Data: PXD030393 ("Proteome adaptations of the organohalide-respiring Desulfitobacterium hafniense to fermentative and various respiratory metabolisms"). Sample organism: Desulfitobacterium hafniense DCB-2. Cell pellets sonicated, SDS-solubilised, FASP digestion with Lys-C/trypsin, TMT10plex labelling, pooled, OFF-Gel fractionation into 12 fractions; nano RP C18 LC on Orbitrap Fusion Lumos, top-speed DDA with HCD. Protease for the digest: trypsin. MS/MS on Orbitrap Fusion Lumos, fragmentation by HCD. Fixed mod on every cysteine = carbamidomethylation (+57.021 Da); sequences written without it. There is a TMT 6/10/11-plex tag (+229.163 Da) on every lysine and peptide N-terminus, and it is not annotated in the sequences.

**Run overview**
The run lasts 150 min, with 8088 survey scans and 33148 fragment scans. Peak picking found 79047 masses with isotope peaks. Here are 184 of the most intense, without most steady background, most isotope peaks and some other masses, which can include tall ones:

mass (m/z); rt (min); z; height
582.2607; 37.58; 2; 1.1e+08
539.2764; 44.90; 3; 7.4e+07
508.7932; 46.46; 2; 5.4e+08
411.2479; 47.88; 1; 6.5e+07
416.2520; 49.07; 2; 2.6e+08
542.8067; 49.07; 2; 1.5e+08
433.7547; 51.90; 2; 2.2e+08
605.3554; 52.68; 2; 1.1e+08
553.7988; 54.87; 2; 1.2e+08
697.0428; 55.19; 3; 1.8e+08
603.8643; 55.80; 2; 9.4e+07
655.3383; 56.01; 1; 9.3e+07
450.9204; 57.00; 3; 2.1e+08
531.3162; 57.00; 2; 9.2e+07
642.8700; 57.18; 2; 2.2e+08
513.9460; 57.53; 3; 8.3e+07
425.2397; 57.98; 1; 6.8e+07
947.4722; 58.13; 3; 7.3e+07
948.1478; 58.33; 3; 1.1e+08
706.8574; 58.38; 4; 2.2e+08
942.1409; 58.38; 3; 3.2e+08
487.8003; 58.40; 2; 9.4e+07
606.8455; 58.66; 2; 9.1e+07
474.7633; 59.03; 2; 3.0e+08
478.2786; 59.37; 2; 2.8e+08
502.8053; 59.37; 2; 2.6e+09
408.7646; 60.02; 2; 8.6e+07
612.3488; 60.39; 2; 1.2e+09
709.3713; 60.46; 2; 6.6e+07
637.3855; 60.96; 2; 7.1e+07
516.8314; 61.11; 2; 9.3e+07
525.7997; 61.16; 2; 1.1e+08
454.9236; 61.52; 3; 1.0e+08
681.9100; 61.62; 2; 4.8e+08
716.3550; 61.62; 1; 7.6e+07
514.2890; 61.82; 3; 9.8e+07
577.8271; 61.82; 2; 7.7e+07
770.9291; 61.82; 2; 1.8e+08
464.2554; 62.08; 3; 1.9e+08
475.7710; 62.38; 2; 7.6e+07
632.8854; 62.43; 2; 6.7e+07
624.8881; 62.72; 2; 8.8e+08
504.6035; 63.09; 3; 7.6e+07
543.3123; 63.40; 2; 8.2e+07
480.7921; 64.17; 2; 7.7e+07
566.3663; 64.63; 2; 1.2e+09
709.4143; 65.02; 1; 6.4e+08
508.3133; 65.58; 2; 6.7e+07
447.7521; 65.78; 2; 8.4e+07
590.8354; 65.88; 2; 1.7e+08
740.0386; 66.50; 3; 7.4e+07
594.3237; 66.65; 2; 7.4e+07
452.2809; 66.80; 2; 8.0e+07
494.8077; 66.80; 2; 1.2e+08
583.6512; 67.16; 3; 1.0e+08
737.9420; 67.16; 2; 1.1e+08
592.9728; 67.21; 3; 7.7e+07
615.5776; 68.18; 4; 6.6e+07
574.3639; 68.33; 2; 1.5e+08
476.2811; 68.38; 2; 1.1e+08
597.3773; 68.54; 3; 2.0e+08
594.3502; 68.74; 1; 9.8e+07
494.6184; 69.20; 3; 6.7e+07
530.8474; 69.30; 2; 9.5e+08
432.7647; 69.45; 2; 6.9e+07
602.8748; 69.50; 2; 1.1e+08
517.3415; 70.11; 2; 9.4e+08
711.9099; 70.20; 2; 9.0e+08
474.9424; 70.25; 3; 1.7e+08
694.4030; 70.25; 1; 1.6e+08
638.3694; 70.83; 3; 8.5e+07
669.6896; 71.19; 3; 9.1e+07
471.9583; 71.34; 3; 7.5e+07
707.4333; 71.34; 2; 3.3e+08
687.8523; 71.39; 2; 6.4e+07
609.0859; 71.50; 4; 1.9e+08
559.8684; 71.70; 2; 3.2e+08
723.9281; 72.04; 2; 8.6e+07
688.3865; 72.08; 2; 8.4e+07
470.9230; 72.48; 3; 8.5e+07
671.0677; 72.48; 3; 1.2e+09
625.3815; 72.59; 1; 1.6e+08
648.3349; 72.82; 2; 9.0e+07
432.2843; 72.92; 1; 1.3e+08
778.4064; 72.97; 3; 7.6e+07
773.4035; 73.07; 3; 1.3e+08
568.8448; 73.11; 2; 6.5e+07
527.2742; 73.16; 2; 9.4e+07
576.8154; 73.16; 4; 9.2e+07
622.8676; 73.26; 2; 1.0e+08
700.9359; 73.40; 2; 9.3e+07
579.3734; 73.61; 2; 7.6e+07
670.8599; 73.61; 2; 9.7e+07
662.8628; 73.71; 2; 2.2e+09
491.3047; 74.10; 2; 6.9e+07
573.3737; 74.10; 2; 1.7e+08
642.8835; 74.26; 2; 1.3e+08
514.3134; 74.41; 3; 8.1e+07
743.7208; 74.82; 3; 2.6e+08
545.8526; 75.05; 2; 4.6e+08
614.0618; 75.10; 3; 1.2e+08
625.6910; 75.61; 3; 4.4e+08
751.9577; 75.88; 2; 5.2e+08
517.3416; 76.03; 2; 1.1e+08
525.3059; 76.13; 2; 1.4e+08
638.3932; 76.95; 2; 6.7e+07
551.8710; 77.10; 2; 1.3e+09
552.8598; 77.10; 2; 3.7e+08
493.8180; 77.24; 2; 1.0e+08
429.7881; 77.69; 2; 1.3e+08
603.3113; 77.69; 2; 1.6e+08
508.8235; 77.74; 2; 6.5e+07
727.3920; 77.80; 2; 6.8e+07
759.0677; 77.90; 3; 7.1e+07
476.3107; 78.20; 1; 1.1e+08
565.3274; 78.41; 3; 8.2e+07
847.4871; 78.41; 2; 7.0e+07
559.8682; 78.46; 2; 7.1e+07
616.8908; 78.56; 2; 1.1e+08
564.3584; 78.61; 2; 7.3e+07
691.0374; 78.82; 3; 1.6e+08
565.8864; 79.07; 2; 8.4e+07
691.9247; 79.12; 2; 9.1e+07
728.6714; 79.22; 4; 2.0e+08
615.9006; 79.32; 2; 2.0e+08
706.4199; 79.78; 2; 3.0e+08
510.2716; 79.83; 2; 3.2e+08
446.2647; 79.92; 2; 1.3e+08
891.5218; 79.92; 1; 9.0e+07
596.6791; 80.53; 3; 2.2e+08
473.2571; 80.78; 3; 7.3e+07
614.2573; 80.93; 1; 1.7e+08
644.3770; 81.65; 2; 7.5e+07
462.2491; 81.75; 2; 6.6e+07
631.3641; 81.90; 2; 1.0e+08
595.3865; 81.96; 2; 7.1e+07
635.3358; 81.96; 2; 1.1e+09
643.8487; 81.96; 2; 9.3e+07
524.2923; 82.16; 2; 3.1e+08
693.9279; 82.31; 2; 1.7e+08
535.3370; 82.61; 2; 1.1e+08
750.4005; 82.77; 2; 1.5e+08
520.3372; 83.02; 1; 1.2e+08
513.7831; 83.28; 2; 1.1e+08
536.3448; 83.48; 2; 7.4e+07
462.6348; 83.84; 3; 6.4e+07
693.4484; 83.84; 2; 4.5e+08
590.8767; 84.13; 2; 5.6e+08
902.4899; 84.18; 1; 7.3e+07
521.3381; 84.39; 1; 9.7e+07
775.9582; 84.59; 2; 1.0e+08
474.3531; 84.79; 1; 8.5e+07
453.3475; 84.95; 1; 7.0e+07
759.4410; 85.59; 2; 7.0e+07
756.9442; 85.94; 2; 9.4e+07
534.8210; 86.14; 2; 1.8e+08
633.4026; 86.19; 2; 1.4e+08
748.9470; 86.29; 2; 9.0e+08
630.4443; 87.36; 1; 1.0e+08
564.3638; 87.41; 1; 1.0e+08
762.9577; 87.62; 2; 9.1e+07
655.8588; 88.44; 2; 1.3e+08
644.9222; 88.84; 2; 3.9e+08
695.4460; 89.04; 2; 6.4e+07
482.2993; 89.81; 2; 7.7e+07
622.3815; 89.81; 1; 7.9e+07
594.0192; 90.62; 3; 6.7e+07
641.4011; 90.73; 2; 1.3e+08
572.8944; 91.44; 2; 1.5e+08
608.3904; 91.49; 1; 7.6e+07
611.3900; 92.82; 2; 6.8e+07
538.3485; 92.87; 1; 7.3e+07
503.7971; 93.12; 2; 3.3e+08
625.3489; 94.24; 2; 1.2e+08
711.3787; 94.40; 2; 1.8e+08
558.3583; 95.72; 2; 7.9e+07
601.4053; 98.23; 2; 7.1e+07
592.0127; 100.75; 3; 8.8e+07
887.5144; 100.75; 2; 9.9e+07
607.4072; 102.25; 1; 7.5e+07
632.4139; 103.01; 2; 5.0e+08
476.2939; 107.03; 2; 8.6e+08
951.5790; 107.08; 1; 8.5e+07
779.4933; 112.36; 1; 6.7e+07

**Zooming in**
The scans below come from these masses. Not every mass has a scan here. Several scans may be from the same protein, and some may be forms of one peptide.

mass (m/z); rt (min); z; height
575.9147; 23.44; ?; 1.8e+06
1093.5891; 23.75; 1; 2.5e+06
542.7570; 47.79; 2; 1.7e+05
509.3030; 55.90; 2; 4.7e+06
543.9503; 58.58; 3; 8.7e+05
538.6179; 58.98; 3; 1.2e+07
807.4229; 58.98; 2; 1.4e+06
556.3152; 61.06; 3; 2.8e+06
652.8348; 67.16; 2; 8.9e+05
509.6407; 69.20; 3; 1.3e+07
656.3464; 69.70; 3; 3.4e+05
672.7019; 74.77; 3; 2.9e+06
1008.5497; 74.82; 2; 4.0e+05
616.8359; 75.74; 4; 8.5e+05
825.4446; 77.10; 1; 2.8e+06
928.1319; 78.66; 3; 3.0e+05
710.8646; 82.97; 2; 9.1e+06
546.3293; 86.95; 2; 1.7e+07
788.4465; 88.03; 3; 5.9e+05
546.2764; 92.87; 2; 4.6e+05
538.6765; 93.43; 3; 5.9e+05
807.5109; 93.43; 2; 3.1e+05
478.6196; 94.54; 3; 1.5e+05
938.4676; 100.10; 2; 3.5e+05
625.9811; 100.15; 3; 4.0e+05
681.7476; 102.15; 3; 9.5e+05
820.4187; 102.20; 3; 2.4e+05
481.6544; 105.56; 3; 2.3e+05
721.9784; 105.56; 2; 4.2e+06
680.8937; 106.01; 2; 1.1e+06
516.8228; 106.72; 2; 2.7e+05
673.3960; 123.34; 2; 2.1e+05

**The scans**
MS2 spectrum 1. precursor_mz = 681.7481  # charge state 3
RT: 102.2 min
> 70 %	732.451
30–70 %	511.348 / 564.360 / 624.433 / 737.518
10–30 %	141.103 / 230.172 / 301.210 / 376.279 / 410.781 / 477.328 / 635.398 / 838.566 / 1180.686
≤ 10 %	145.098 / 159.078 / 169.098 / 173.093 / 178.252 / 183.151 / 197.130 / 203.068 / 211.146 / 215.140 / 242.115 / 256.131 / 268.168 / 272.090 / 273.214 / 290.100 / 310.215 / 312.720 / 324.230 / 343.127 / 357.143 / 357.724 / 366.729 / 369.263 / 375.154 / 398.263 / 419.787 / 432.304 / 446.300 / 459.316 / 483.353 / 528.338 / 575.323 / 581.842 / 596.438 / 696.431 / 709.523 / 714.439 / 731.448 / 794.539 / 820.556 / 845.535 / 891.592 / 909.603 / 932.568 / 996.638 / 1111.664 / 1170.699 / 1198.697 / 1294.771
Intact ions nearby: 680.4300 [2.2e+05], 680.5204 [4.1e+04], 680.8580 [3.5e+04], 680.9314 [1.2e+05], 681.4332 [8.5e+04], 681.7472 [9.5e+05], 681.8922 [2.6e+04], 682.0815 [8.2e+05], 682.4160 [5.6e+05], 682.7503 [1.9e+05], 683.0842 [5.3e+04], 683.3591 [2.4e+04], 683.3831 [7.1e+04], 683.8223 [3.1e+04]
Ions assigned: 141.103 -> PA-CO internal, 145.098 -> TA-CO internal, 159.078 -> AS internal, 169.098 -> PA internal, 173.093 -> TA internal, 183.151 -> PI-CO internal, 197.130 -> LT-H2O internal, 203.068 -> SD internal, 211.146 -> PI internal, 215.140 -> LT internal, 230.172 -> intact tag, 256.131 -> PAS internal, 272.090 -> SDS-H2O internal, 273.214 -> a1, 290.100 -> SDS internal, 301.210 -> b1, 324.230 -> PIL internal, 357.724 -> y5-H2O^2, 366.729 -> y5^2, 375.154 -> TASD internal, 376.279 -> y1, 398.263 -> b2, 459.316 -> y2-H2O, 477.328 -> y2, 483.353 -> a3, 511.348 -> b3, 564.360 -> y3, 596.438 -> a4, 624.433 -> b4, 635.398 -> y4, 709.523 -> a5, 714.439 -> y5-H2O, 732.451 -> y5, 737.518 -> b5, 820.556 -> b6-H2O, 838.566 -> b6, 845.535 -> y6, 891.592 -> b7-H2O, 909.603 -> b7, 932.568 -> y7, 996.638 -> b8, 1111.664 -> b9, 1170.699 -> a10, 1180.686 -> b10-H2O, 1198.697 -> b10
Top hit: APILLTASDSLPASTK
Confidence in the match: 0.99
Other candidates: n/a

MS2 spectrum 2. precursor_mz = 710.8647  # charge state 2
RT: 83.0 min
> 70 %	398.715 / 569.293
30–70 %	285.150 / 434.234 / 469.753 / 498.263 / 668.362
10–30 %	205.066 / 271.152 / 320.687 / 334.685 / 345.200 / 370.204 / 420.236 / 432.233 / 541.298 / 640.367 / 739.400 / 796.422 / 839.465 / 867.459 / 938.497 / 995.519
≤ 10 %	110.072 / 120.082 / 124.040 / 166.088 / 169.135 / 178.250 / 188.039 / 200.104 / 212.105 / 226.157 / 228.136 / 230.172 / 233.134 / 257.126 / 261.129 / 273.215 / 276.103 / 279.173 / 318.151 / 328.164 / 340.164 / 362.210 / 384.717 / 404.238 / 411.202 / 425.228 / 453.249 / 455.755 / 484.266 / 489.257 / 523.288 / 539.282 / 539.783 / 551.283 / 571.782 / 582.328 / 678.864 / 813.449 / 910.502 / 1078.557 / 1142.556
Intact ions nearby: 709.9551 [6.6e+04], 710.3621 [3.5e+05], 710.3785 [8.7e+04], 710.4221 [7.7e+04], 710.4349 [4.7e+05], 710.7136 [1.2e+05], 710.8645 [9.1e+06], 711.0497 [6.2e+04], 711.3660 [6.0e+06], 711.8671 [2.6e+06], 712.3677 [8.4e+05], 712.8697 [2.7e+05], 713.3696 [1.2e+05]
Ions assigned: 110.072 -> imm(H), 120.082 -> imm(F), 166.088 -> y1, 200.104 -> AGA internal, 205.066 -> GM[Oxidation] internal, 228.136 -> VAG internal, 230.172 -> intact tag, 233.134 -> M[Oxidation]L-CO internal, 257.126 -> GAAG internal, 261.129 -> M[Oxidation]L internal, 276.103 -> AGM[Oxidation] internal, 279.173 -> y2, 318.151 -> GM[Oxidation]L internal, 345.200 -> b1, 362.210 -> y3-CH4SO, 398.715 -> b6^2, 404.238 -> a2, 425.228 -> b7-H2O^2, 432.233 -> b2, 434.234 -> b7^2, 469.753 -> b8^2, 489.257 -> b9-H2O^2, 498.263 -> b9^2, 541.298 -> a3, 551.283 -> b3-H2O, 569.293 -> b3, 571.782 -> b10^2, 640.367 -> a4, 668.362 -> b4, 678.864 -> precursor-CH4SO^2, 739.400 -> b5, 796.422 -> b6, 839.465 -> a7, 867.459 -> b7, 910.502 -> a8, 938.497 -> b8, 995.519 -> b9, 1078.557 -> b10-CH4SO, 1142.556 -> b10
Top hit: DSHVAGAAGM[Oxidation]LF
Confidence in the match: 0.99
Other candidates: n/a

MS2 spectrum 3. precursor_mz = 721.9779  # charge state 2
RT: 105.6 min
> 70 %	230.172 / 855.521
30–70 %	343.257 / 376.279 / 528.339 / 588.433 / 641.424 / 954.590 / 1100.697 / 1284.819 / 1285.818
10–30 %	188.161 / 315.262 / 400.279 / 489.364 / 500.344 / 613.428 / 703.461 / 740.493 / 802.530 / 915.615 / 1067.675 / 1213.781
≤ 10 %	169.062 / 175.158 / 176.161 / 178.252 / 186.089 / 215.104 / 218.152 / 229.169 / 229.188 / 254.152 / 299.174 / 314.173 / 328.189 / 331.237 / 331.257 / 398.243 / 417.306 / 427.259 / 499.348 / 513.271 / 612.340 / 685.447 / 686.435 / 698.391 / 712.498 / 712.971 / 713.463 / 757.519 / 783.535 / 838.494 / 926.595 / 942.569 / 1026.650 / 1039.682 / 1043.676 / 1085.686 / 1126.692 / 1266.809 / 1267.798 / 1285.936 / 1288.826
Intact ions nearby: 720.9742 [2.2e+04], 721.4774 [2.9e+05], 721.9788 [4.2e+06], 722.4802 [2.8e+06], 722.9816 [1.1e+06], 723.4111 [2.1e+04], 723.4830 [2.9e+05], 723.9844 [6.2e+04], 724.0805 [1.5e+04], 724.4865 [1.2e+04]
Ions assigned: 186.089 -> GQ internal, 215.104 -> VD internal, 230.172 -> intact tag, 299.174 -> GQI internal, 314.173 -> VDV internal, 315.262 -> a1, 328.189 -> IVD internal, 343.257 -> b1, 376.279 -> y1, 398.243 -> GQIV internal, 400.279 -> b2, 427.259 -> IVDV internal, 489.364 -> y2, 500.344 -> a3, 528.339 -> b3, 588.433 -> y3, 613.428 -> a4, 641.424 -> b4, 685.447 -> y4-H2O, 686.435 -> y4-NH3, 703.461 -> y4, 712.498 -> a5, 712.971 -> precursor-H2O^2, 713.463 -> precursor-NH3^2, 740.493 -> b5, 802.530 -> y5, 838.494 -> b6-NH3, 855.521 -> b6, 915.615 -> y6, 926.595 -> a7, 954.590 -> b7, 1026.650 -> y7-NH3, 1039.682 -> a8, 1043.676 -> y7, 1067.675 -> b8, 1100.697 -> y8
Top hit: IGQIVDVIK
Confidence in the match: 0.99
Other candidates: n/a

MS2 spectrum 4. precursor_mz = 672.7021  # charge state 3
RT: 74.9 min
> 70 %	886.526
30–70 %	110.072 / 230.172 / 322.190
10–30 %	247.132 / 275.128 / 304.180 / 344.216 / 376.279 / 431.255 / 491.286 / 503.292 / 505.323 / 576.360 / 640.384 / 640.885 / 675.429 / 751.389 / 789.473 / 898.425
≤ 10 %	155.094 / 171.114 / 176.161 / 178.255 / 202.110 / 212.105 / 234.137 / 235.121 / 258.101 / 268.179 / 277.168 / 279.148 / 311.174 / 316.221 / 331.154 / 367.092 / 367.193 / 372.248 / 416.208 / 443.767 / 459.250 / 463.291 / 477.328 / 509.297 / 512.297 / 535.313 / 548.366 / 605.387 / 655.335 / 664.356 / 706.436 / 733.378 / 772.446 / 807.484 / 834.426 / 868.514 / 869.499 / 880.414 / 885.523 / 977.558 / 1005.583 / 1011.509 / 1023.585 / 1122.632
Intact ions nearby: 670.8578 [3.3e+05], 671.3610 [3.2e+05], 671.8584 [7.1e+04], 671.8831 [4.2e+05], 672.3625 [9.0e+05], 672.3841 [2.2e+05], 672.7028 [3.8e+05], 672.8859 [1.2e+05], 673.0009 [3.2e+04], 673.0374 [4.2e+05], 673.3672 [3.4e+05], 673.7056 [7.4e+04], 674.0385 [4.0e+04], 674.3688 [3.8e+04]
Ions assigned: 230.172 -> intact tag, 372.248 -> b2, 376.279 -> y1, 477.328 -> y2, 503.292 -> y8^2, 535.313 -> b3, 548.366 -> y3, 605.387 -> y4, 664.356 -> b4, 706.436 -> y5, 733.378 -> b5-H2O, 751.389 -> b5, 789.473 -> y6-H2O, 807.484 -> y6, 834.426 -> b6-CH4SO, 880.414 -> b6-H2O, 898.425 -> b6, 1005.583 -> y8, 1011.509 -> b7
Top hit: AAYESM[Oxidation]IPTTTGATK
Confidence in the match: 0.99
Other candidates: n/a

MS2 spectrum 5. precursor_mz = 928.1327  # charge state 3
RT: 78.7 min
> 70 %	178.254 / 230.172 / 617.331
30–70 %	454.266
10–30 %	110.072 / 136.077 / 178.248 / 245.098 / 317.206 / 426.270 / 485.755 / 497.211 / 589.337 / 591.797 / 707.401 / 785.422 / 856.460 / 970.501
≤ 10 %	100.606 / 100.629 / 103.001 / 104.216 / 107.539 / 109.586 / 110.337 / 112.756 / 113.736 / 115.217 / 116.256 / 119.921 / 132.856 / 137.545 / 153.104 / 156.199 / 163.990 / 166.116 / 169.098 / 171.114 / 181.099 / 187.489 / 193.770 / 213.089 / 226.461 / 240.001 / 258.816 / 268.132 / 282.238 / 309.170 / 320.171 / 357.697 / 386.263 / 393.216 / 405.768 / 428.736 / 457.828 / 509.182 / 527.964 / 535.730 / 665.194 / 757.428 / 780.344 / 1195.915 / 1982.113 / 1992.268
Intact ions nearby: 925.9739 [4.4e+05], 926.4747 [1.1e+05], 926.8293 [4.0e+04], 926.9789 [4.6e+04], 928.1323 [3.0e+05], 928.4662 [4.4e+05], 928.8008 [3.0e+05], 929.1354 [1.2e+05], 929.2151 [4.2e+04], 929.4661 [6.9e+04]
Ions assigned: 110.072 -> imm(H), 136.077 -> imm(Y), 169.098 -> PA internal, 213.089 -> PD internal, 230.172 -> intact tag, 245.098 -> PM[Oxidation] internal, 309.170 -> b3^2, 317.206 -> b1, 357.697 -> b4^2, 393.216 -> b5^2, 426.270 -> a2, 428.736 -> b6^2, 454.266 -> b2, 485.755 -> b7^2, 497.211 -> y4, 589.337 -> a3, 591.797 -> b9^2, 617.331 -> b3, 707.401 -> YDAK internal, 757.428 -> a5, 785.422 -> b5, 856.460 -> b6, 970.501 -> b7
Top hit: SHYPAANPDVYDAKPNSPM[Oxidation]SF
Confidence in the match: 0.80
Other candidates: SHYPAANPDVYDAKPNSP[Oxidation]MSF [0.10]
The peaks do not settle the modification site.

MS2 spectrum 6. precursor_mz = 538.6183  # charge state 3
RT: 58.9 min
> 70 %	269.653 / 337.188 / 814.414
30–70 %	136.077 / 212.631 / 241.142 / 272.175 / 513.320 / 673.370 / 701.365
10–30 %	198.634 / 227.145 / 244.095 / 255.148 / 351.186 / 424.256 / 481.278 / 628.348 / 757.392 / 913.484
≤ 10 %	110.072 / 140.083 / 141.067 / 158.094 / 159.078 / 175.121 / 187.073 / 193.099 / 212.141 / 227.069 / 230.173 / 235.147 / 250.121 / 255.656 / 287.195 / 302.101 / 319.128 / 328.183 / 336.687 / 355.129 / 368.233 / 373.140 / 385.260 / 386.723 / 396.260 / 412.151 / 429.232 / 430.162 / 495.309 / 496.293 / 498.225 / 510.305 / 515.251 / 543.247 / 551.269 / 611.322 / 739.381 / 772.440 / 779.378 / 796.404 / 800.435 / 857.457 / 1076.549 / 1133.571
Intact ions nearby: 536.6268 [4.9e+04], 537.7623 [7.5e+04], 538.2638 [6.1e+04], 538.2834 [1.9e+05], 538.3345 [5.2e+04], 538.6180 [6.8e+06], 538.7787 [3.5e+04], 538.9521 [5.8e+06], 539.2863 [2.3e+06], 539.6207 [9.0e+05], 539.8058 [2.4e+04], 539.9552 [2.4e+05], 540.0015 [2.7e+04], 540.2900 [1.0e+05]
Ions assigned: 110.072 -> imm(H), 136.077 -> imm(Y), 158.094 -> y1-NH3, 159.078 -> GE-CO internal, 175.121 -> y1, 187.073 -> GE internal, 212.631 -> b2^2, 230.173 -> intact tag, 241.142 -> b3^2, 244.095 -> DQ internal, 255.148 -> y2-NH3, 269.653 -> b4^2, 272.175 -> y2, 287.195 -> b1, 302.101 -> GED internal, 351.186 -> b5^2, 355.129 -> EDQ-H2O internal, 368.233 -> y3-NH3, 373.140 -> EDQ internal, 385.260 -> y3, 396.260 -> a2, 424.256 -> b2, 429.232 -> b7^2, 430.162 -> GEDQ internal, 481.278 -> b3, 495.309 -> y4-H2O, 496.293 -> y4-NH3, 513.320 -> y4, 551.269 -> b9^2, 611.322 -> y5-NH3, 628.348 -> y5, 673.370 -> a5, 701.365 -> b5, 739.381 -> y6-H2O, 757.392 -> y6, 772.440 -> a6, 796.404 -> y7-H2O, 800.435 -> b6, 814.414 -> y7, 857.457 -> b7, 913.484 -> y8, 1076.549 -> y9, 1133.571 -> y10
Top hit: GHGGYVGEDQIPR
Confidence in the match: 0.99
Other candidates: n/a

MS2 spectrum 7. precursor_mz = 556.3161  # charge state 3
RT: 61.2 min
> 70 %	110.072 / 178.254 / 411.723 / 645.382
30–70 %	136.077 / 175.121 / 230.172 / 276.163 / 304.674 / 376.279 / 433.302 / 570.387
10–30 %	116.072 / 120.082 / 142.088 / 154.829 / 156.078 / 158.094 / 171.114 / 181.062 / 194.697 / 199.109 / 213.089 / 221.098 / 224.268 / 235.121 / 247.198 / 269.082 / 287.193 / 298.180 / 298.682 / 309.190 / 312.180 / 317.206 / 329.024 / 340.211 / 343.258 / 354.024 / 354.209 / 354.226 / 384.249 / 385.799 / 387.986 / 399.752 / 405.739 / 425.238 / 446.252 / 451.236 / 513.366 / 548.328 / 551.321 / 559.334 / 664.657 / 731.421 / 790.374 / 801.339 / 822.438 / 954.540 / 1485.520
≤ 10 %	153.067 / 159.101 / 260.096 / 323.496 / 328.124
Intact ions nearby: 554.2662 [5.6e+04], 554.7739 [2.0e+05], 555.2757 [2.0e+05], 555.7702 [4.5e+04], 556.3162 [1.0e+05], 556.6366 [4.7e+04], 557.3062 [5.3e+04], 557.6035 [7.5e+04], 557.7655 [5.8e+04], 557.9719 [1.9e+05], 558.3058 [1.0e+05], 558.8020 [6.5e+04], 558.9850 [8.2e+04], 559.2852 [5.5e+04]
Ions assigned: 110.072 -> imm(H), 230.172 -> intact tag, 276.163 -> b3^2, 298.180 -> VTP internal, 304.674 -> b4^2, 317.206 -> b1, 354.209 -> b5^2, 376.279 -> y1, 411.723 -> b6^2, 433.302 -> y2, 548.328 -> y3, 551.321 -> b3, 645.382 -> y4, 822.438 -> b6
Top hit: SPHGVDVTPDGK
Confidence in the match: 0.99
Other candidates: n/a

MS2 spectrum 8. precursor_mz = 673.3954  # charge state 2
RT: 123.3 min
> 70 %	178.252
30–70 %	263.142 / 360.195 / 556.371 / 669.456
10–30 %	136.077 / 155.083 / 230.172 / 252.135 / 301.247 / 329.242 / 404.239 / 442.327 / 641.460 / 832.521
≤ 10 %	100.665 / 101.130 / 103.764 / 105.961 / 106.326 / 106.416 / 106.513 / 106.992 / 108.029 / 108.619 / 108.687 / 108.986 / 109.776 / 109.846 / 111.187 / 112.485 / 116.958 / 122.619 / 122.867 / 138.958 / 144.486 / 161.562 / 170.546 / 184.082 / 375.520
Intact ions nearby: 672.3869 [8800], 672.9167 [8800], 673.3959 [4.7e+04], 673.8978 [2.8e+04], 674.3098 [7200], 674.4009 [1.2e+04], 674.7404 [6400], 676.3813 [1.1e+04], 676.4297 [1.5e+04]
Ions assigned: 136.077 -> imm(Y), 155.083 -> PG internal, 230.172 -> intact tag, 252.135 -> PGP internal, 263.142 -> y2, 301.247 -> a1, 329.242 -> b1, 360.195 -> y3, 442.327 -> b2, 556.371 -> b3, 641.460 -> a4, 669.456 -> b4, 832.521 -> b5
Top hit: VLNIYPGPPF
Confidence in the match: 0.99
Other candidates: n/a

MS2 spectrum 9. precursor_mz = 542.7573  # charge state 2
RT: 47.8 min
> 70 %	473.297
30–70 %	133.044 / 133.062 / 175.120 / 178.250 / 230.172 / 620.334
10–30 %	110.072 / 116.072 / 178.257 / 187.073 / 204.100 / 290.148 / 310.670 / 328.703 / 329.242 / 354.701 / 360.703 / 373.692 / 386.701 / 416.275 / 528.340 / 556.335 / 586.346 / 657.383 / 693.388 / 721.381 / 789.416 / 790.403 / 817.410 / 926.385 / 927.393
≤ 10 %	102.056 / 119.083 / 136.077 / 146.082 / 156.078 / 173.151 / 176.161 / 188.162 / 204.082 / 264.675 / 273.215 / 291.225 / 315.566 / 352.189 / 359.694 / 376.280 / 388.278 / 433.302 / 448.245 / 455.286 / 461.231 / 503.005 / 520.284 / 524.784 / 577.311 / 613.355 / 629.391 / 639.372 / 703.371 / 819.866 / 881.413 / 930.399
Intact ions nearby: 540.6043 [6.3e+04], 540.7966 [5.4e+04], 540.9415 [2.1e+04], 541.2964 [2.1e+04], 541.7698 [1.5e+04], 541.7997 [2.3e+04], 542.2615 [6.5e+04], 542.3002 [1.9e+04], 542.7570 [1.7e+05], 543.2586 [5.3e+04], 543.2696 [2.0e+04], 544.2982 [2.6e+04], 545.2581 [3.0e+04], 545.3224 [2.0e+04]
Ions assigned: 133.044 -> imm(C(cam)), 133.062 -> y1, 187.073 -> y2-NH3, 204.100 -> y2, 230.172 -> intact tag, 329.242 -> b1, 388.278 -> a2, 416.275 -> b2, 455.286 -> b3-H2O, 473.297 -> b3, 556.335 -> b4-CH4SO, 620.334 -> b4, 657.383 -> b5-CH4SO, 693.388 -> a5, 703.371 -> b5-H2O, 721.381 -> b5, 817.410 -> b6-CH4SO, 881.413 -> b6
Top hit: VSGM[Oxidation]TCAN
Confidence in the match: 0.99
Other candidates: n/a

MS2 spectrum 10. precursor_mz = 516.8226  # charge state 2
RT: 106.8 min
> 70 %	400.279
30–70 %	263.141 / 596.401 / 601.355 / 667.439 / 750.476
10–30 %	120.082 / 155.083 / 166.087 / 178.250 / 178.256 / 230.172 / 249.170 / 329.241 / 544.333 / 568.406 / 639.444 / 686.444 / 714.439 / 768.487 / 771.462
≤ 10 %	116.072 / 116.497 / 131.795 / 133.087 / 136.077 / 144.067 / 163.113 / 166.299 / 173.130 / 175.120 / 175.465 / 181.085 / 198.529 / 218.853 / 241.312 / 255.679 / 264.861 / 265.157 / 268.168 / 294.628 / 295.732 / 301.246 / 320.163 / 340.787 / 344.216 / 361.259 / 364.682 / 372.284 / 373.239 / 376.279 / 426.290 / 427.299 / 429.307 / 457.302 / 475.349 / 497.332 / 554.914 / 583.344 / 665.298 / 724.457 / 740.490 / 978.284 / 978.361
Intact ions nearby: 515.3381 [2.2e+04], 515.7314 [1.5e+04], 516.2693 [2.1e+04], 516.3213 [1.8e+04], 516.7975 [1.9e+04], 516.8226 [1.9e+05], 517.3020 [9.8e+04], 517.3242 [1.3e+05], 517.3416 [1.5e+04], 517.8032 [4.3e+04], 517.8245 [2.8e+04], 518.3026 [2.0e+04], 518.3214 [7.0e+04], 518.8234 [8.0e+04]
Ions assigned: 120.082 -> imm(F), 166.087 -> y1, 230.172 -> intact tag, 265.157 -> y2, 268.168 -> APV internal, 301.246 -> a1, 329.241 -> b1, 372.284 -> a2, 400.279 -> b2, 497.332 -> b3, 568.406 -> a4, 596.401 -> b4, 639.444 -> a5, 667.439 -> b5, 740.490 -> a6, 750.476 -> b6-H2O, 768.487 -> b6
Top hit: VAPVATVF
Confidence in the match: 0.99
Other candidates: n/a

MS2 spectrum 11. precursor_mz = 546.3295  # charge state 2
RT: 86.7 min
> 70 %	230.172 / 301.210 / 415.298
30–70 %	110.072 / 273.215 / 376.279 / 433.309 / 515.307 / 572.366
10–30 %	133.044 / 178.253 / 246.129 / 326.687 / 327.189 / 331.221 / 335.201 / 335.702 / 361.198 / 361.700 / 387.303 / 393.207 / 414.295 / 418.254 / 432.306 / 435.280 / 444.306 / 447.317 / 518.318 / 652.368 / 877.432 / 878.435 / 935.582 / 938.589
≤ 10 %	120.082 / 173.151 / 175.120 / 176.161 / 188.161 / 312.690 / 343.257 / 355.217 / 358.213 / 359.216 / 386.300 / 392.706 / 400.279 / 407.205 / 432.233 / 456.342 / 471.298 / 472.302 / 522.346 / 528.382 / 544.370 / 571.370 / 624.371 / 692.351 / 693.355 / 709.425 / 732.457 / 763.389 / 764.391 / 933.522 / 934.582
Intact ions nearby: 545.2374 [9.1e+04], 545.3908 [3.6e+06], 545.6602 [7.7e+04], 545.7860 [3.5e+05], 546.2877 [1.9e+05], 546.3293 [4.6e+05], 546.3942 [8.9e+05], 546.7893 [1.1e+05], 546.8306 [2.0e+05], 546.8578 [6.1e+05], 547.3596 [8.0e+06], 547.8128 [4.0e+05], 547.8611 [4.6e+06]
Ions assigned: 120.082 -> imm(F), 175.120 -> y1, 230.172 -> intact tag, 343.257 -> b1, 456.342 -> b2, 732.457 -> b4
Top hit: LLFEANR
Confidence in the match: 0.90
Other candidates: n/a

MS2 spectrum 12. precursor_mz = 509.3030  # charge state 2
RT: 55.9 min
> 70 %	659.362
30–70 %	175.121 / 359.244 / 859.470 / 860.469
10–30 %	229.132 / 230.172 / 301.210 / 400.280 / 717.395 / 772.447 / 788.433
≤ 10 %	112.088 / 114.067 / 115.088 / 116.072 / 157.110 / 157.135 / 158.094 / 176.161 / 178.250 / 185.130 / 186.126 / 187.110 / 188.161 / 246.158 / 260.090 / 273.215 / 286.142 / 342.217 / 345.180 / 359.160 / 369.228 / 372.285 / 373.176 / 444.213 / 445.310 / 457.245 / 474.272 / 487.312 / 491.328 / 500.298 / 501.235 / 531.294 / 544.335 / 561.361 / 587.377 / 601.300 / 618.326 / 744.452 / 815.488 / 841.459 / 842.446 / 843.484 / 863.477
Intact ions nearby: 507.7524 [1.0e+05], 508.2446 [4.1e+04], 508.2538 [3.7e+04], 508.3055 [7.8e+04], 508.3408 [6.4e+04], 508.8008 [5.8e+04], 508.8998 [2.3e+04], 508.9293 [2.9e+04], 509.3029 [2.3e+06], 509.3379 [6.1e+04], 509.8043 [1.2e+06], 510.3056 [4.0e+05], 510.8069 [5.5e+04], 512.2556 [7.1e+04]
Ions assigned: 112.088 -> imm(R-NH3), 157.110 -> y1-H2O, 157.135 -> IA-CO internal, 158.094 -> y1-NH3, 175.121 -> y1, 185.130 -> IA internal, 187.110 -> VS internal, 229.132 -> y2-NH3, 230.172 -> intact tag, 246.158 -> y2, 260.090 -> SGD internal, 273.215 -> a1, 286.142 -> GDI internal, 301.210 -> b1, 342.217 -> y3-NH3, 359.160 -> VSGD internal, 359.244 -> y3, 372.285 -> a2, 373.176 -> SGDI internal, 400.280 -> b2, 457.245 -> y4-NH3, 474.272 -> y4, 487.312 -> b3, 500.298 -> precursor-H2O^2, 531.294 -> y5, 544.335 -> b4, 601.300 -> y6-NH3, 618.326 -> y6, 659.362 -> b5, 717.395 -> y7, 744.452 -> a6, 772.447 -> b6, 815.488 -> a7, 843.484 -> b7
Top hit: AVSGDIAR
Confidence in the match: 0.99
Other candidates: n/a

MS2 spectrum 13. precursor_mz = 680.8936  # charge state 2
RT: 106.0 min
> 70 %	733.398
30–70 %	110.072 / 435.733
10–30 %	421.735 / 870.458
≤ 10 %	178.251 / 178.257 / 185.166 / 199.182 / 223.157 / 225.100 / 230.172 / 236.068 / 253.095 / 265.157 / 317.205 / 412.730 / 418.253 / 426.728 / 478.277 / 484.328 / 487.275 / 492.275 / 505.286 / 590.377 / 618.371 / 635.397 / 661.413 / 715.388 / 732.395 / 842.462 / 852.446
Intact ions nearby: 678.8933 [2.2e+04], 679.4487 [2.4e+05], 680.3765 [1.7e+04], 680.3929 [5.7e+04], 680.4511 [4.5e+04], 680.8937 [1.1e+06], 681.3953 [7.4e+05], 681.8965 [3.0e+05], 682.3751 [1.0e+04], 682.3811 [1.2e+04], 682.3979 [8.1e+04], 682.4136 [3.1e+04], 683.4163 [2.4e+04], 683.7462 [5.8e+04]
Ions assigned: 110.072 -> imm(H), 225.100 -> DH-CO internal, 230.172 -> intact tag, 253.095 -> DH internal, 265.157 -> y2, 317.205 -> b1, 418.253 -> b2, 426.728 -> b6-H2O^2, 435.733 -> b6^2, 487.275 -> b3-H2O, 492.275 -> b7^2, 505.286 -> b3, 590.377 -> a4, 618.371 -> b4, 715.388 -> b5-H2O, 733.398 -> b5, 842.462 -> a6, 852.446 -> b6-H2O, 870.458 -> b6
Top hit: STSLDHIIVF
Confidence in the match: 0.99
Other candidates: n/a

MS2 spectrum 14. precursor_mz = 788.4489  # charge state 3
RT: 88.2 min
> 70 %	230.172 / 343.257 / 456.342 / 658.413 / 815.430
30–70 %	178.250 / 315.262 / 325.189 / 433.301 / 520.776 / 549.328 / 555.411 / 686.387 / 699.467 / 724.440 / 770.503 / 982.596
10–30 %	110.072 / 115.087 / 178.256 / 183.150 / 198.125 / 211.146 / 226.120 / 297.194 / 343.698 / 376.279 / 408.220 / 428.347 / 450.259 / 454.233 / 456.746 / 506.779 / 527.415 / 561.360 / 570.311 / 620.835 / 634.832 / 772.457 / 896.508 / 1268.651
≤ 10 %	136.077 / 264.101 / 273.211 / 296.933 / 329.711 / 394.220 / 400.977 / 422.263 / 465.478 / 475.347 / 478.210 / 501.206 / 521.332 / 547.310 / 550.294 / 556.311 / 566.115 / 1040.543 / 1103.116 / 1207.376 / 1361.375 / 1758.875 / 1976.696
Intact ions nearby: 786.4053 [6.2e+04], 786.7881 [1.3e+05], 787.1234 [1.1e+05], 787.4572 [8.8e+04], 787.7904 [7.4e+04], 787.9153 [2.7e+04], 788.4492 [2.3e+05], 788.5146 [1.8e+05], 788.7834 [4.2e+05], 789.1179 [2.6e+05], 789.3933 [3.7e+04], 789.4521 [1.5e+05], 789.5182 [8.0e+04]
Ions assigned: 110.072 -> imm(H), 136.077 -> imm(Y), 183.150 -> LP-CO internal, 198.125 -> PQ-CO internal, 211.146 -> LP internal, 226.120 -> PQ internal, 230.172 -> intact tag, 325.189 -> PQV internal, 329.711 -> y4^2, 343.698 -> b4^2, 376.279 -> y1, 408.220 -> b5^2, 422.263 -> a2, 433.301 -> y2, 450.259 -> b2, 454.233 -> EPQV internal, 456.746 -> b6^2, 520.776 -> b7^2, 521.332 -> a3, 549.328 -> b3, 561.360 -> y3, 570.311 -> b8^2, 634.832 -> b9^2, 658.413 -> y4, 686.387 -> b4, 772.457 -> y5, 815.430 -> b5, 982.596 -> y7, 1040.543 -> b7, 1268.651 -> b9
Top hit: GYVHEPQVELPLNPQGK
Confidence in the match: 0.99
Other candidates: n/a

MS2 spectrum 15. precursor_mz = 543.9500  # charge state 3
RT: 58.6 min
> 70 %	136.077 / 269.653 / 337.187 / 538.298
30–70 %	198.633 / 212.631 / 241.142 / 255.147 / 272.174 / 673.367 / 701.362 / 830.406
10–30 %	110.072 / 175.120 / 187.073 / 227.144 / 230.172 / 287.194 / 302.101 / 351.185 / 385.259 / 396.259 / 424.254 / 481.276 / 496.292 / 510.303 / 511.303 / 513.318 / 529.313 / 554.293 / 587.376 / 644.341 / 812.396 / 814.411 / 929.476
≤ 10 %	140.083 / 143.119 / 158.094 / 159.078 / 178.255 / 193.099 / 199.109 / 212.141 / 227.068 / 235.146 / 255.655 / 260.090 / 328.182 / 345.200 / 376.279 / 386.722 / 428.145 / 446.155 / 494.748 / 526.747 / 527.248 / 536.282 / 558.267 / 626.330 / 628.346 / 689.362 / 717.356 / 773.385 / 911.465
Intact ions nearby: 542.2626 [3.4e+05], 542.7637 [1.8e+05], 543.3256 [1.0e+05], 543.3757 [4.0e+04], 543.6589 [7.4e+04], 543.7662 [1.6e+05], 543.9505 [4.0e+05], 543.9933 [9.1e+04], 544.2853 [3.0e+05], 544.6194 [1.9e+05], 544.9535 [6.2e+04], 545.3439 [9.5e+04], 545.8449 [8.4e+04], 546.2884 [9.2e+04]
Ions assigned: nothing assigned
Top hit: unassigned

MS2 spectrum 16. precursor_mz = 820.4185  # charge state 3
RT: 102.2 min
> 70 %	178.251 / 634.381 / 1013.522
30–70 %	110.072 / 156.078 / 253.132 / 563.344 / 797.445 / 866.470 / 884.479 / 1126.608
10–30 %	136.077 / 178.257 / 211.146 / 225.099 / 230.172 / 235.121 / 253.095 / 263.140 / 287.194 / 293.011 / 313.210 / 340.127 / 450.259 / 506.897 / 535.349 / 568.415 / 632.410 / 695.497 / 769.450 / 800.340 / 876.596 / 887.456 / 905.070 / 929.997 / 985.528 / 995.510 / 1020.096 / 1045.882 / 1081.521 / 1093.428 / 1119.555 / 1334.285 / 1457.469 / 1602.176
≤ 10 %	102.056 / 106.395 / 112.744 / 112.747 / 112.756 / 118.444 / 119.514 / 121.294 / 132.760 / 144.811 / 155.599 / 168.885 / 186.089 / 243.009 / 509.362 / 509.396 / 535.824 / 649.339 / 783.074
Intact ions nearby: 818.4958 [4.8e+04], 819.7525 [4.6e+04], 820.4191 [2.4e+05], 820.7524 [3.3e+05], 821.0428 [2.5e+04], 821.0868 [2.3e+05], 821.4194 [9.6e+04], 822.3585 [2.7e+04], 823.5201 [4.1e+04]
Ions assigned: 102.056 -> imm(E), 110.072 -> imm(H), 136.077 -> imm(Y), 156.078 -> y1, 211.146 -> LP internal, 225.099 -> SH internal, 230.172 -> intact tag, 235.121 -> y2-H2O, 253.095 -> HD internal, 253.132 -> y2, 287.194 -> b1, 340.127 -> SHD internal, 450.259 -> b2, 535.349 -> a3, 563.344 -> b3, 634.381 -> b4, 649.339 -> PLVSHD internal, 769.450 -> a5, 797.445 -> b5, 800.340 -> y7, 866.470 -> b6-H2O, 884.479 -> b6, 985.528 -> a7, 995.510 -> b7-H2O, 1013.522 -> b7, 1126.608 -> b8
Top hit: GYLAYSELPLVSHDFNGNPH
Confidence in the match: 0.99
Other candidates: n/a

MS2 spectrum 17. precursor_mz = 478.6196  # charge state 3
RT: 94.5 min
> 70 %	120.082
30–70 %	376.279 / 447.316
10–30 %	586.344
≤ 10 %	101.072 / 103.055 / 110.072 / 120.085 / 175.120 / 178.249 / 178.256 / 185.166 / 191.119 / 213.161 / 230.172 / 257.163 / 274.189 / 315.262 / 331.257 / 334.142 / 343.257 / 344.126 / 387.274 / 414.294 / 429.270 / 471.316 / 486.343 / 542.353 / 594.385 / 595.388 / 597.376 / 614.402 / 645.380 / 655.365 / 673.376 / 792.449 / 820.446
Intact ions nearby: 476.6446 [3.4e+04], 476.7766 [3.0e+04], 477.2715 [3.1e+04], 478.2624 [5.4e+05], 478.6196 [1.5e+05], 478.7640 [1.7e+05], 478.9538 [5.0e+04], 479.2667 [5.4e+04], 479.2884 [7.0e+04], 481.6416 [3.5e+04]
Ions assigned: 101.072 -> imm(Q), 120.082 -> imm(F), 175.120 -> y1, 185.166 -> VI-CO internal, 213.161 -> VI internal, 230.172 -> intact tag, 257.163 -> y2-NH3, 274.189 -> y2, 315.262 -> a1, 343.257 -> b1, 387.274 -> y3, 414.294 -> b2, 471.316 -> b3, 486.343 -> y4, 586.344 -> b4, 597.376 -> y5-NH3, 614.402 -> y5, 645.380 -> a5, 655.365 -> b5-H2O, 673.376 -> b5, 792.449 -> a6, 820.446 -> b6
Top hit: LAGDSFQVIVR
Confidence in the match: 0.99
Other candidates: n/a

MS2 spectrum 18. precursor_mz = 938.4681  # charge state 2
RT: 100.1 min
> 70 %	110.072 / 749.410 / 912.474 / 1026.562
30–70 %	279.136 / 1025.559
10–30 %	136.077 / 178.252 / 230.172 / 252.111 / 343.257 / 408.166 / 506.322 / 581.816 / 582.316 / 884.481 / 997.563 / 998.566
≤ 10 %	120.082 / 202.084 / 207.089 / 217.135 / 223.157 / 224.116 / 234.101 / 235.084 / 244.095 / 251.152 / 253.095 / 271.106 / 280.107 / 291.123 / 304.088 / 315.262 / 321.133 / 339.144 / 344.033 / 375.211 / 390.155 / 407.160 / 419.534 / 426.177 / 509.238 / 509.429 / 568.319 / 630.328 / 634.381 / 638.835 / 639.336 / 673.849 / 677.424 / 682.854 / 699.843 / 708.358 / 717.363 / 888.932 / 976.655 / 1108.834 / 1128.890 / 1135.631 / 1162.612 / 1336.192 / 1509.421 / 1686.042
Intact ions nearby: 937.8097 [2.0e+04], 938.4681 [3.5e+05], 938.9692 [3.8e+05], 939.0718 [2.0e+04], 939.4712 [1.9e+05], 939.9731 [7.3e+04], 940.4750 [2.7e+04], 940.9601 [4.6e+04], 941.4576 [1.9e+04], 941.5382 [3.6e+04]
Ions assigned: 110.072 -> imm(H), 120.082 -> imm(F), 136.077 -> imm(Y), 202.084 -> NS internal, 223.157 -> IH-CO internal, 224.116 -> HN-CO internal, 230.172 -> intact tag, 244.095 -> QD internal, 251.152 -> IH internal, 252.111 -> HN internal, 279.136 -> y2, 315.262 -> a1, 321.133 -> HNS-H2O internal, 339.144 -> HNS internal, 343.257 -> b1, 407.160 -> YQD internal, 426.177 -> HNSS internal, 506.322 -> b2, 581.816 -> b7^2, 582.316 -> b7^2 M+1, 630.328 -> b8-NH3^2, 634.381 -> b3, 638.835 -> b8^2, 749.410 -> b4, 884.481 -> a5, 912.474 -> b5, 997.563 -> a6, 998.566 -> a6 M+1, 1025.559 -> b6, 1026.562 -> b6 M+1, 1162.612 -> b7
Top hit: LYQDYIHNSSFPY
Confidence in the match: 0.99
Other candidates: n/a

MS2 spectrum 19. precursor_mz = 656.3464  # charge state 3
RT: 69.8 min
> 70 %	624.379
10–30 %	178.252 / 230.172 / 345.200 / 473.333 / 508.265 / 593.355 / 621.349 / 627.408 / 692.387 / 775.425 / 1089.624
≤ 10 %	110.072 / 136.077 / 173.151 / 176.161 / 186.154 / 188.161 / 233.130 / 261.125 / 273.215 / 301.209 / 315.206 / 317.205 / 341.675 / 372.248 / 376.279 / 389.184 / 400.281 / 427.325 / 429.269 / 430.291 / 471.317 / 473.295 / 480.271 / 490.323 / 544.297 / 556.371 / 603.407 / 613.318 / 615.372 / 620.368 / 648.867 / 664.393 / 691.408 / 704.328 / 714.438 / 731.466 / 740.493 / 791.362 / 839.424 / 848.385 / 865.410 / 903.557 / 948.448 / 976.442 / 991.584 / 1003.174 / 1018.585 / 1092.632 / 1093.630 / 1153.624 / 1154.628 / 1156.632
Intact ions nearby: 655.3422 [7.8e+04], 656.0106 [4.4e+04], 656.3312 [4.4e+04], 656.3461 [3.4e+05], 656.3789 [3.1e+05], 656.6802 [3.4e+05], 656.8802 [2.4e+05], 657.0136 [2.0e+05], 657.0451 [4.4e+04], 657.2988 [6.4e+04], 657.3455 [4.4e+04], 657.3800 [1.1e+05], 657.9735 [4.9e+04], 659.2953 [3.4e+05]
Ions assigned: 136.077 -> imm(Y), 230.172 -> intact tag, 273.215 -> a1, 301.209 -> b1, 372.248 -> b2, 376.279 -> y1, 429.269 -> b3, 473.295 -> y2-NH3, 490.323 -> y2, 544.297 -> b4, 603.407 -> y3, 704.328 -> b5, 714.438 -> y4-NH3, 731.466 -> y4, 791.362 -> b6, 848.385 -> b7, 948.448 -> a8, 976.442 -> b8, 991.584 -> y6
Top hit: AAGDCSGQPYQLNK
Confidence in the match: 0.99
Other candidates: n/a

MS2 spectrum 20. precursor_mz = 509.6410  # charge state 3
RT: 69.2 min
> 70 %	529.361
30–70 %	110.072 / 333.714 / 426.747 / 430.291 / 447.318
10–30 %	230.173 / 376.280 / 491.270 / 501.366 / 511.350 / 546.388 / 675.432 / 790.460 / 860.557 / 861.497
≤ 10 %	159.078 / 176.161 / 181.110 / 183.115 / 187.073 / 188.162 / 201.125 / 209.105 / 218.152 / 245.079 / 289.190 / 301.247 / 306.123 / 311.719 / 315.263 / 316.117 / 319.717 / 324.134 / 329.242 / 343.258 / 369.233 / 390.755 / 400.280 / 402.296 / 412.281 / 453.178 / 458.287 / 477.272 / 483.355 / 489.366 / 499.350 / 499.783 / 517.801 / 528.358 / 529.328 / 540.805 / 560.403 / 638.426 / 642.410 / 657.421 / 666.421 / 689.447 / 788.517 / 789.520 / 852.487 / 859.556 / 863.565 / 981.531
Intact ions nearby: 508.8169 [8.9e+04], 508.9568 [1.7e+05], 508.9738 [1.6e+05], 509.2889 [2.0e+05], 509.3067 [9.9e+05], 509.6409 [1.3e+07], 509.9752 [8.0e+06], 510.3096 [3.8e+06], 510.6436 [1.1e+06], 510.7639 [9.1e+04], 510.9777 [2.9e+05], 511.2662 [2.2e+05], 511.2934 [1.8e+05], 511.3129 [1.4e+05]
Ions assigned: 110.072 -> imm(H), 159.078 -> AD-CO internal, 181.110 -> HA-CO internal, 187.073 -> AD internal, 209.105 -> HA internal, 230.173 -> intact tag, 245.079 -> DE internal, 315.263 -> a1, 316.117 -> ADE internal, 324.134 -> HAD internal, 333.714 -> b4^2, 343.258 -> b1, 369.233 -> b5^2, 376.280 -> y1, 402.296 -> a2, 412.281 -> b2-H2O, 426.747 -> b6^2, 430.291 -> b2, 447.318 -> y2, 453.178 -> HADE internal, 491.270 -> b7^2, 499.783 -> y7^2, 501.366 -> a3, 511.350 -> b3-H2O, 529.361 -> b3, 540.805 -> b8^2, 546.388 -> y3, 638.426 -> a4, 657.421 -> y4-H2O, 666.421 -> b4, 675.432 -> y4, 790.460 -> y5, 852.487 -> b6, 861.497 -> y6, 981.531 -> b7
Top hit: LSVHADEVAK
Confidence in the match: 0.99
Other candidates: n/a

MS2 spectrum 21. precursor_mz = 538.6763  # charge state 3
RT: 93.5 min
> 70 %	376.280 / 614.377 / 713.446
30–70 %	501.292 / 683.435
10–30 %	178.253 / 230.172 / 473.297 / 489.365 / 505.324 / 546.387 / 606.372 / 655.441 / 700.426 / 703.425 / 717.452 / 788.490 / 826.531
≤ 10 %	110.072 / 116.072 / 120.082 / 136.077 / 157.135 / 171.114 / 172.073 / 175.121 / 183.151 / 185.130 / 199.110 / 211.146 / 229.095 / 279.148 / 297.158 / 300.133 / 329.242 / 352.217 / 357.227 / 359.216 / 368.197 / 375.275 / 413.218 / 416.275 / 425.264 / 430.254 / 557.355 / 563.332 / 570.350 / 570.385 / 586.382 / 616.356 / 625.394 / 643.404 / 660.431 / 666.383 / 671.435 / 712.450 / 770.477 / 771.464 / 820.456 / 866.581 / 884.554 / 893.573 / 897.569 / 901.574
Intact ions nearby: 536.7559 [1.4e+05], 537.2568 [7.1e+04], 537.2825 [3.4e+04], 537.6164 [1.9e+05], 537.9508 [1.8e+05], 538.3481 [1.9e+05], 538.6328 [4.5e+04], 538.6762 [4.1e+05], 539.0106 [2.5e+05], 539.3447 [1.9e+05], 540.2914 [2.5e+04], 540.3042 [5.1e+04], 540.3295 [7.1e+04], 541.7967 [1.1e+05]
Ions assigned: 157.135 -> AL-CO internal, 171.114 -> GI internal, 172.073 -> GN internal, 185.130 -> AL internal, 229.095 -> GNG internal, 230.172 -> intact tag, 300.133 -> AGNG internal, 359.216 -> b1, 376.280 -> y1, 430.254 -> b2, 473.297 -> a3, 489.365 -> y2, 501.292 -> b3, 546.387 -> y3, 586.382 -> a4, 614.377 -> b4, 643.404 -> y4-NH3, 660.431 -> y4, 700.426 -> y5-NH3, 713.446 -> b5, 717.452 -> y5, 771.464 -> y6-NH3, 788.490 -> y6, 826.531 -> b6, 884.554 -> y7-NH3, 897.569 -> b7, 901.574 -> y7
Top hit: EAALVLAGNGIK
Confidence in the match: 0.99
Other candidates: n/a

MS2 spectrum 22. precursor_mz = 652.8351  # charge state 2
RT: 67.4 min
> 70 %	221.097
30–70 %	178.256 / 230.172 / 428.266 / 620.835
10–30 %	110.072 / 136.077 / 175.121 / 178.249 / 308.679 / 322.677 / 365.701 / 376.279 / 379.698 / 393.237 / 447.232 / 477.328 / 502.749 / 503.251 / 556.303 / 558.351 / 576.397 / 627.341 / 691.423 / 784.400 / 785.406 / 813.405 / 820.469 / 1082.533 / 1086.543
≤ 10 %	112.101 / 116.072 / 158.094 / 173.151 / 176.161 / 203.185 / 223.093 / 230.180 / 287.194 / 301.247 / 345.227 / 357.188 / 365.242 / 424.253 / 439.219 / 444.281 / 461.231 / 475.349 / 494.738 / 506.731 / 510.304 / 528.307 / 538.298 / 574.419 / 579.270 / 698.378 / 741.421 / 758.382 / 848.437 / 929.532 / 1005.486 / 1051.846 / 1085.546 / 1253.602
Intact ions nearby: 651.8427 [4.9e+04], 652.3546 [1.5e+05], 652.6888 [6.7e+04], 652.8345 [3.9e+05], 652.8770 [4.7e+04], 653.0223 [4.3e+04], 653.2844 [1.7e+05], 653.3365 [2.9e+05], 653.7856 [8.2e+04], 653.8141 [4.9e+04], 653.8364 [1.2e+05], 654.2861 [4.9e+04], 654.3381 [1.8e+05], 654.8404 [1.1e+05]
Ions assigned: 136.077 -> imm(Y), 158.094 -> y1-NH3, 175.121 -> y1, 230.172 -> intact tag, 345.227 -> y3, 365.242 -> a1, 393.237 -> b1, 428.266 -> y4-CH4SO, 528.307 -> a2, 556.303 -> b2, 620.835 -> precursor-CH4SO^2, 627.341 -> b3, 698.378 -> b4, 785.406 -> a5, 813.405 -> b5, 848.437 -> y8-CH4SO
Top hit: YYAADM[Oxidation]GLR
Confidence in the match: 0.90
Other candidates: n/a

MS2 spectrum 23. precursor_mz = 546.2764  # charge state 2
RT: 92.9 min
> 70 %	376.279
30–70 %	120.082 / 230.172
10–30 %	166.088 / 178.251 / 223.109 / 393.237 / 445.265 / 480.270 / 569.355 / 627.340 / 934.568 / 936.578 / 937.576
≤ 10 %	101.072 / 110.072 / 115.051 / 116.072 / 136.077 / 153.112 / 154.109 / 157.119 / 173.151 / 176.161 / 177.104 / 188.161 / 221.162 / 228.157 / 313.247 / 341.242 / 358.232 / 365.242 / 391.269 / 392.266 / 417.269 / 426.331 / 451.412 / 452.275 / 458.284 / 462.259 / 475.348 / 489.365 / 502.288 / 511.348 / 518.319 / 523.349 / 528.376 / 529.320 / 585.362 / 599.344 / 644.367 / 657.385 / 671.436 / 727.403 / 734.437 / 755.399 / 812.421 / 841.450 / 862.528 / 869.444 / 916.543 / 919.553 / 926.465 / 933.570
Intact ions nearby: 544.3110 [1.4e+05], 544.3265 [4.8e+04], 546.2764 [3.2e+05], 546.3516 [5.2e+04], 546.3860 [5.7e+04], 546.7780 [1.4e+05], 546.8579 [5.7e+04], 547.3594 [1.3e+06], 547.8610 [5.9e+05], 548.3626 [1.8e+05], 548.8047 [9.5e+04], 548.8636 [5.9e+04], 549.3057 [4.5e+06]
Ions assigned: 101.072 -> imm(Q), 120.082 -> imm(F), 136.077 -> imm(Y), 166.088 -> y1, 223.109 -> y2, 230.172 -> intact tag, 365.242 -> a1, 393.237 -> b1, 452.275 -> a2, 462.259 -> b2-H2O, 480.270 -> b2, 599.344 -> a3, 627.340 -> b3, 727.403 -> a4, 755.399 -> b4, 812.421 -> b5, 841.450 -> a6, 869.444 -> b6, 926.465 -> b7
Top hit: YSFQGGGF
Confidence in the match: 0.99
Other candidates: n/a

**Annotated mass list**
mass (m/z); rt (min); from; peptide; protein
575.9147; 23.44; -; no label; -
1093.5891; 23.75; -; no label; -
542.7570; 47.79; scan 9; VSGM[Oxidation]TCAN; Copper-exporting P-type ATPase (B8FRI3)
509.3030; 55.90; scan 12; AVSGDIAR; Methyl-accepting chemotaxis sensory transducer (B8FVW4)
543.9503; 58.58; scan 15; no label; -
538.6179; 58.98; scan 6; GHGGYVGEDQIPR; menB
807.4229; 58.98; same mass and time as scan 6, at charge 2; GHGGYVGEDQIPR; menB
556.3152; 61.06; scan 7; SPHGVDVTPDGK; Nitrous-oxide reductase (B8FZJ4)
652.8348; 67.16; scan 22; YYAADM[Oxidation]GLR; ATPase (B8FVQ3)
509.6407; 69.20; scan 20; LSVHADEVAK; Methyl-accepting chemotaxis sensory transducer (B8FVW4)
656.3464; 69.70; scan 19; AAGDCSGQPYQLNK; Thioredoxin-disulfide reductase (B8FU89)
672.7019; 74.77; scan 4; AAYESM[Oxidation]IPTTTGATK; Glyceraldehyde-3-phosphate dehydrogenase (B8FWG9)
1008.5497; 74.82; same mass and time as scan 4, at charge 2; AAYESM[Oxidation]IPTTTGATK; Glyceraldehyde-3-phosphate dehydrogenase (B8FWG9)
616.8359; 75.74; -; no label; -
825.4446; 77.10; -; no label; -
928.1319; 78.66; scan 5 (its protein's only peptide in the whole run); SHYPAANPDVYDAKPNSPM[Oxidation]SF (site uncertain); Fumarate reductase/succinate dehydrogenase flavoprotein domain protein (B8FUC1) (rests on one peptide)
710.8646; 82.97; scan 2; DSHVAGAAGM[Oxidation]LF; hslO
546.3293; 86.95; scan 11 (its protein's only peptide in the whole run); LLFEANR; HEPN domain protein (B8FTS9) (rests on one peptide)
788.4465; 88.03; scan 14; GYVHEPQVELPLNPQGK; hslO
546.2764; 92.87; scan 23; YSFQGGGF; Phosphoglucomutase (B8FXC0)
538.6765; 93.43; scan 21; EAALVLAGNGIK; Phosphoglucomutase (B8FXC0)
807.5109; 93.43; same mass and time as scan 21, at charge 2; EAALVLAGNGIK; Phosphoglucomutase (B8FXC0)
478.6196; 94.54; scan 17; LAGDSFQVIVR; Methyl-accepting chemotaxis sensory transducer (B8FVW4)
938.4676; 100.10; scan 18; LYQDYIHNSSFPY; ATPase (B8FVQ3)
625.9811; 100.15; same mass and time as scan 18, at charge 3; LYQDYIHNSSFPY; ATPase (B8FVQ3)
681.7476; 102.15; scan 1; APILLTASDSLPASTK; Ig domain protein group 2 domain protein (B8FYX1)
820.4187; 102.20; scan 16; GYLAYSELPLVSHDFNGNPH; Glyceraldehyde-3-phosphate dehydrogenase (B8FWG9)
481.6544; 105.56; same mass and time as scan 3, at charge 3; IGQIVDVIK; Methyl-accepting chemotaxis sensory transducer (B8FVW4)
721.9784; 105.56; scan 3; IGQIVDVIK; Methyl-accepting chemotaxis sensory transducer (B8FVW4)
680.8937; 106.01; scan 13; STSLDHIIVF; Ig domain protein group 2 domain protein (B8FYX1)
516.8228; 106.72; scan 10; VAPVATVF; Nitrous-oxide reductase (B8FZJ4)
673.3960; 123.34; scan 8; VLNIYPGPPF; Thioredoxin-disulfide reductase (B8FU89)

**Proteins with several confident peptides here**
- Scans 1 and 13: 2 peptides of Ig domain protein group 2 domain protein (Dhaf_4728, B8FYX1). These scans cover residues 81-96 and 300-309 of its 640 residues.
- Scans 2 and 14: 2 peptides of 33 kDa chaperonin (hslO, B8FS68). These scans cover residues 92-108 and 170-181 of its 294 residues.
- Scans 3, 12, 17 and 20: 4 peptides of Methyl-accepting chemotaxis sensory transducer (Dhaf_0686, B8FVW4). These scans cover residues 145-152, 178-187, 241-249 and 331-341 of its 425 residues.
- Scans 4 and 16: 2 peptides of Glyceraldehyde-3-phosphate dehydrogenase (Dhaf_2756, B8FWG9). These scans cover residues 201-215 and 272-291 of its 336 residues.
- Scans 7 and 10: 2 peptides of Nitrous-oxide reductase (Dhaf_0209, B8FZJ4). These scans cover residues 325-336 and 344-351 of its 632 residues.
- Scans 8 and 19: 2 peptides of Thioredoxin-disulfide reductase (Dhaf_2475, B8FU89). These scans cover residues 88-97 and 258-271 of its 293 residues.
- Scans 18 and 22: 2 peptides of ATPase (Dhaf_4450, B8FVQ3). These scans cover residues 161-173 and 280-288 of its 398 residues.
- Scans 21 and 23: 2 peptides of Phosphoglucomutase (Dhaf_2815, B8FXC0). These scans cover residues 102-113 and 525-532 of its 575 residues.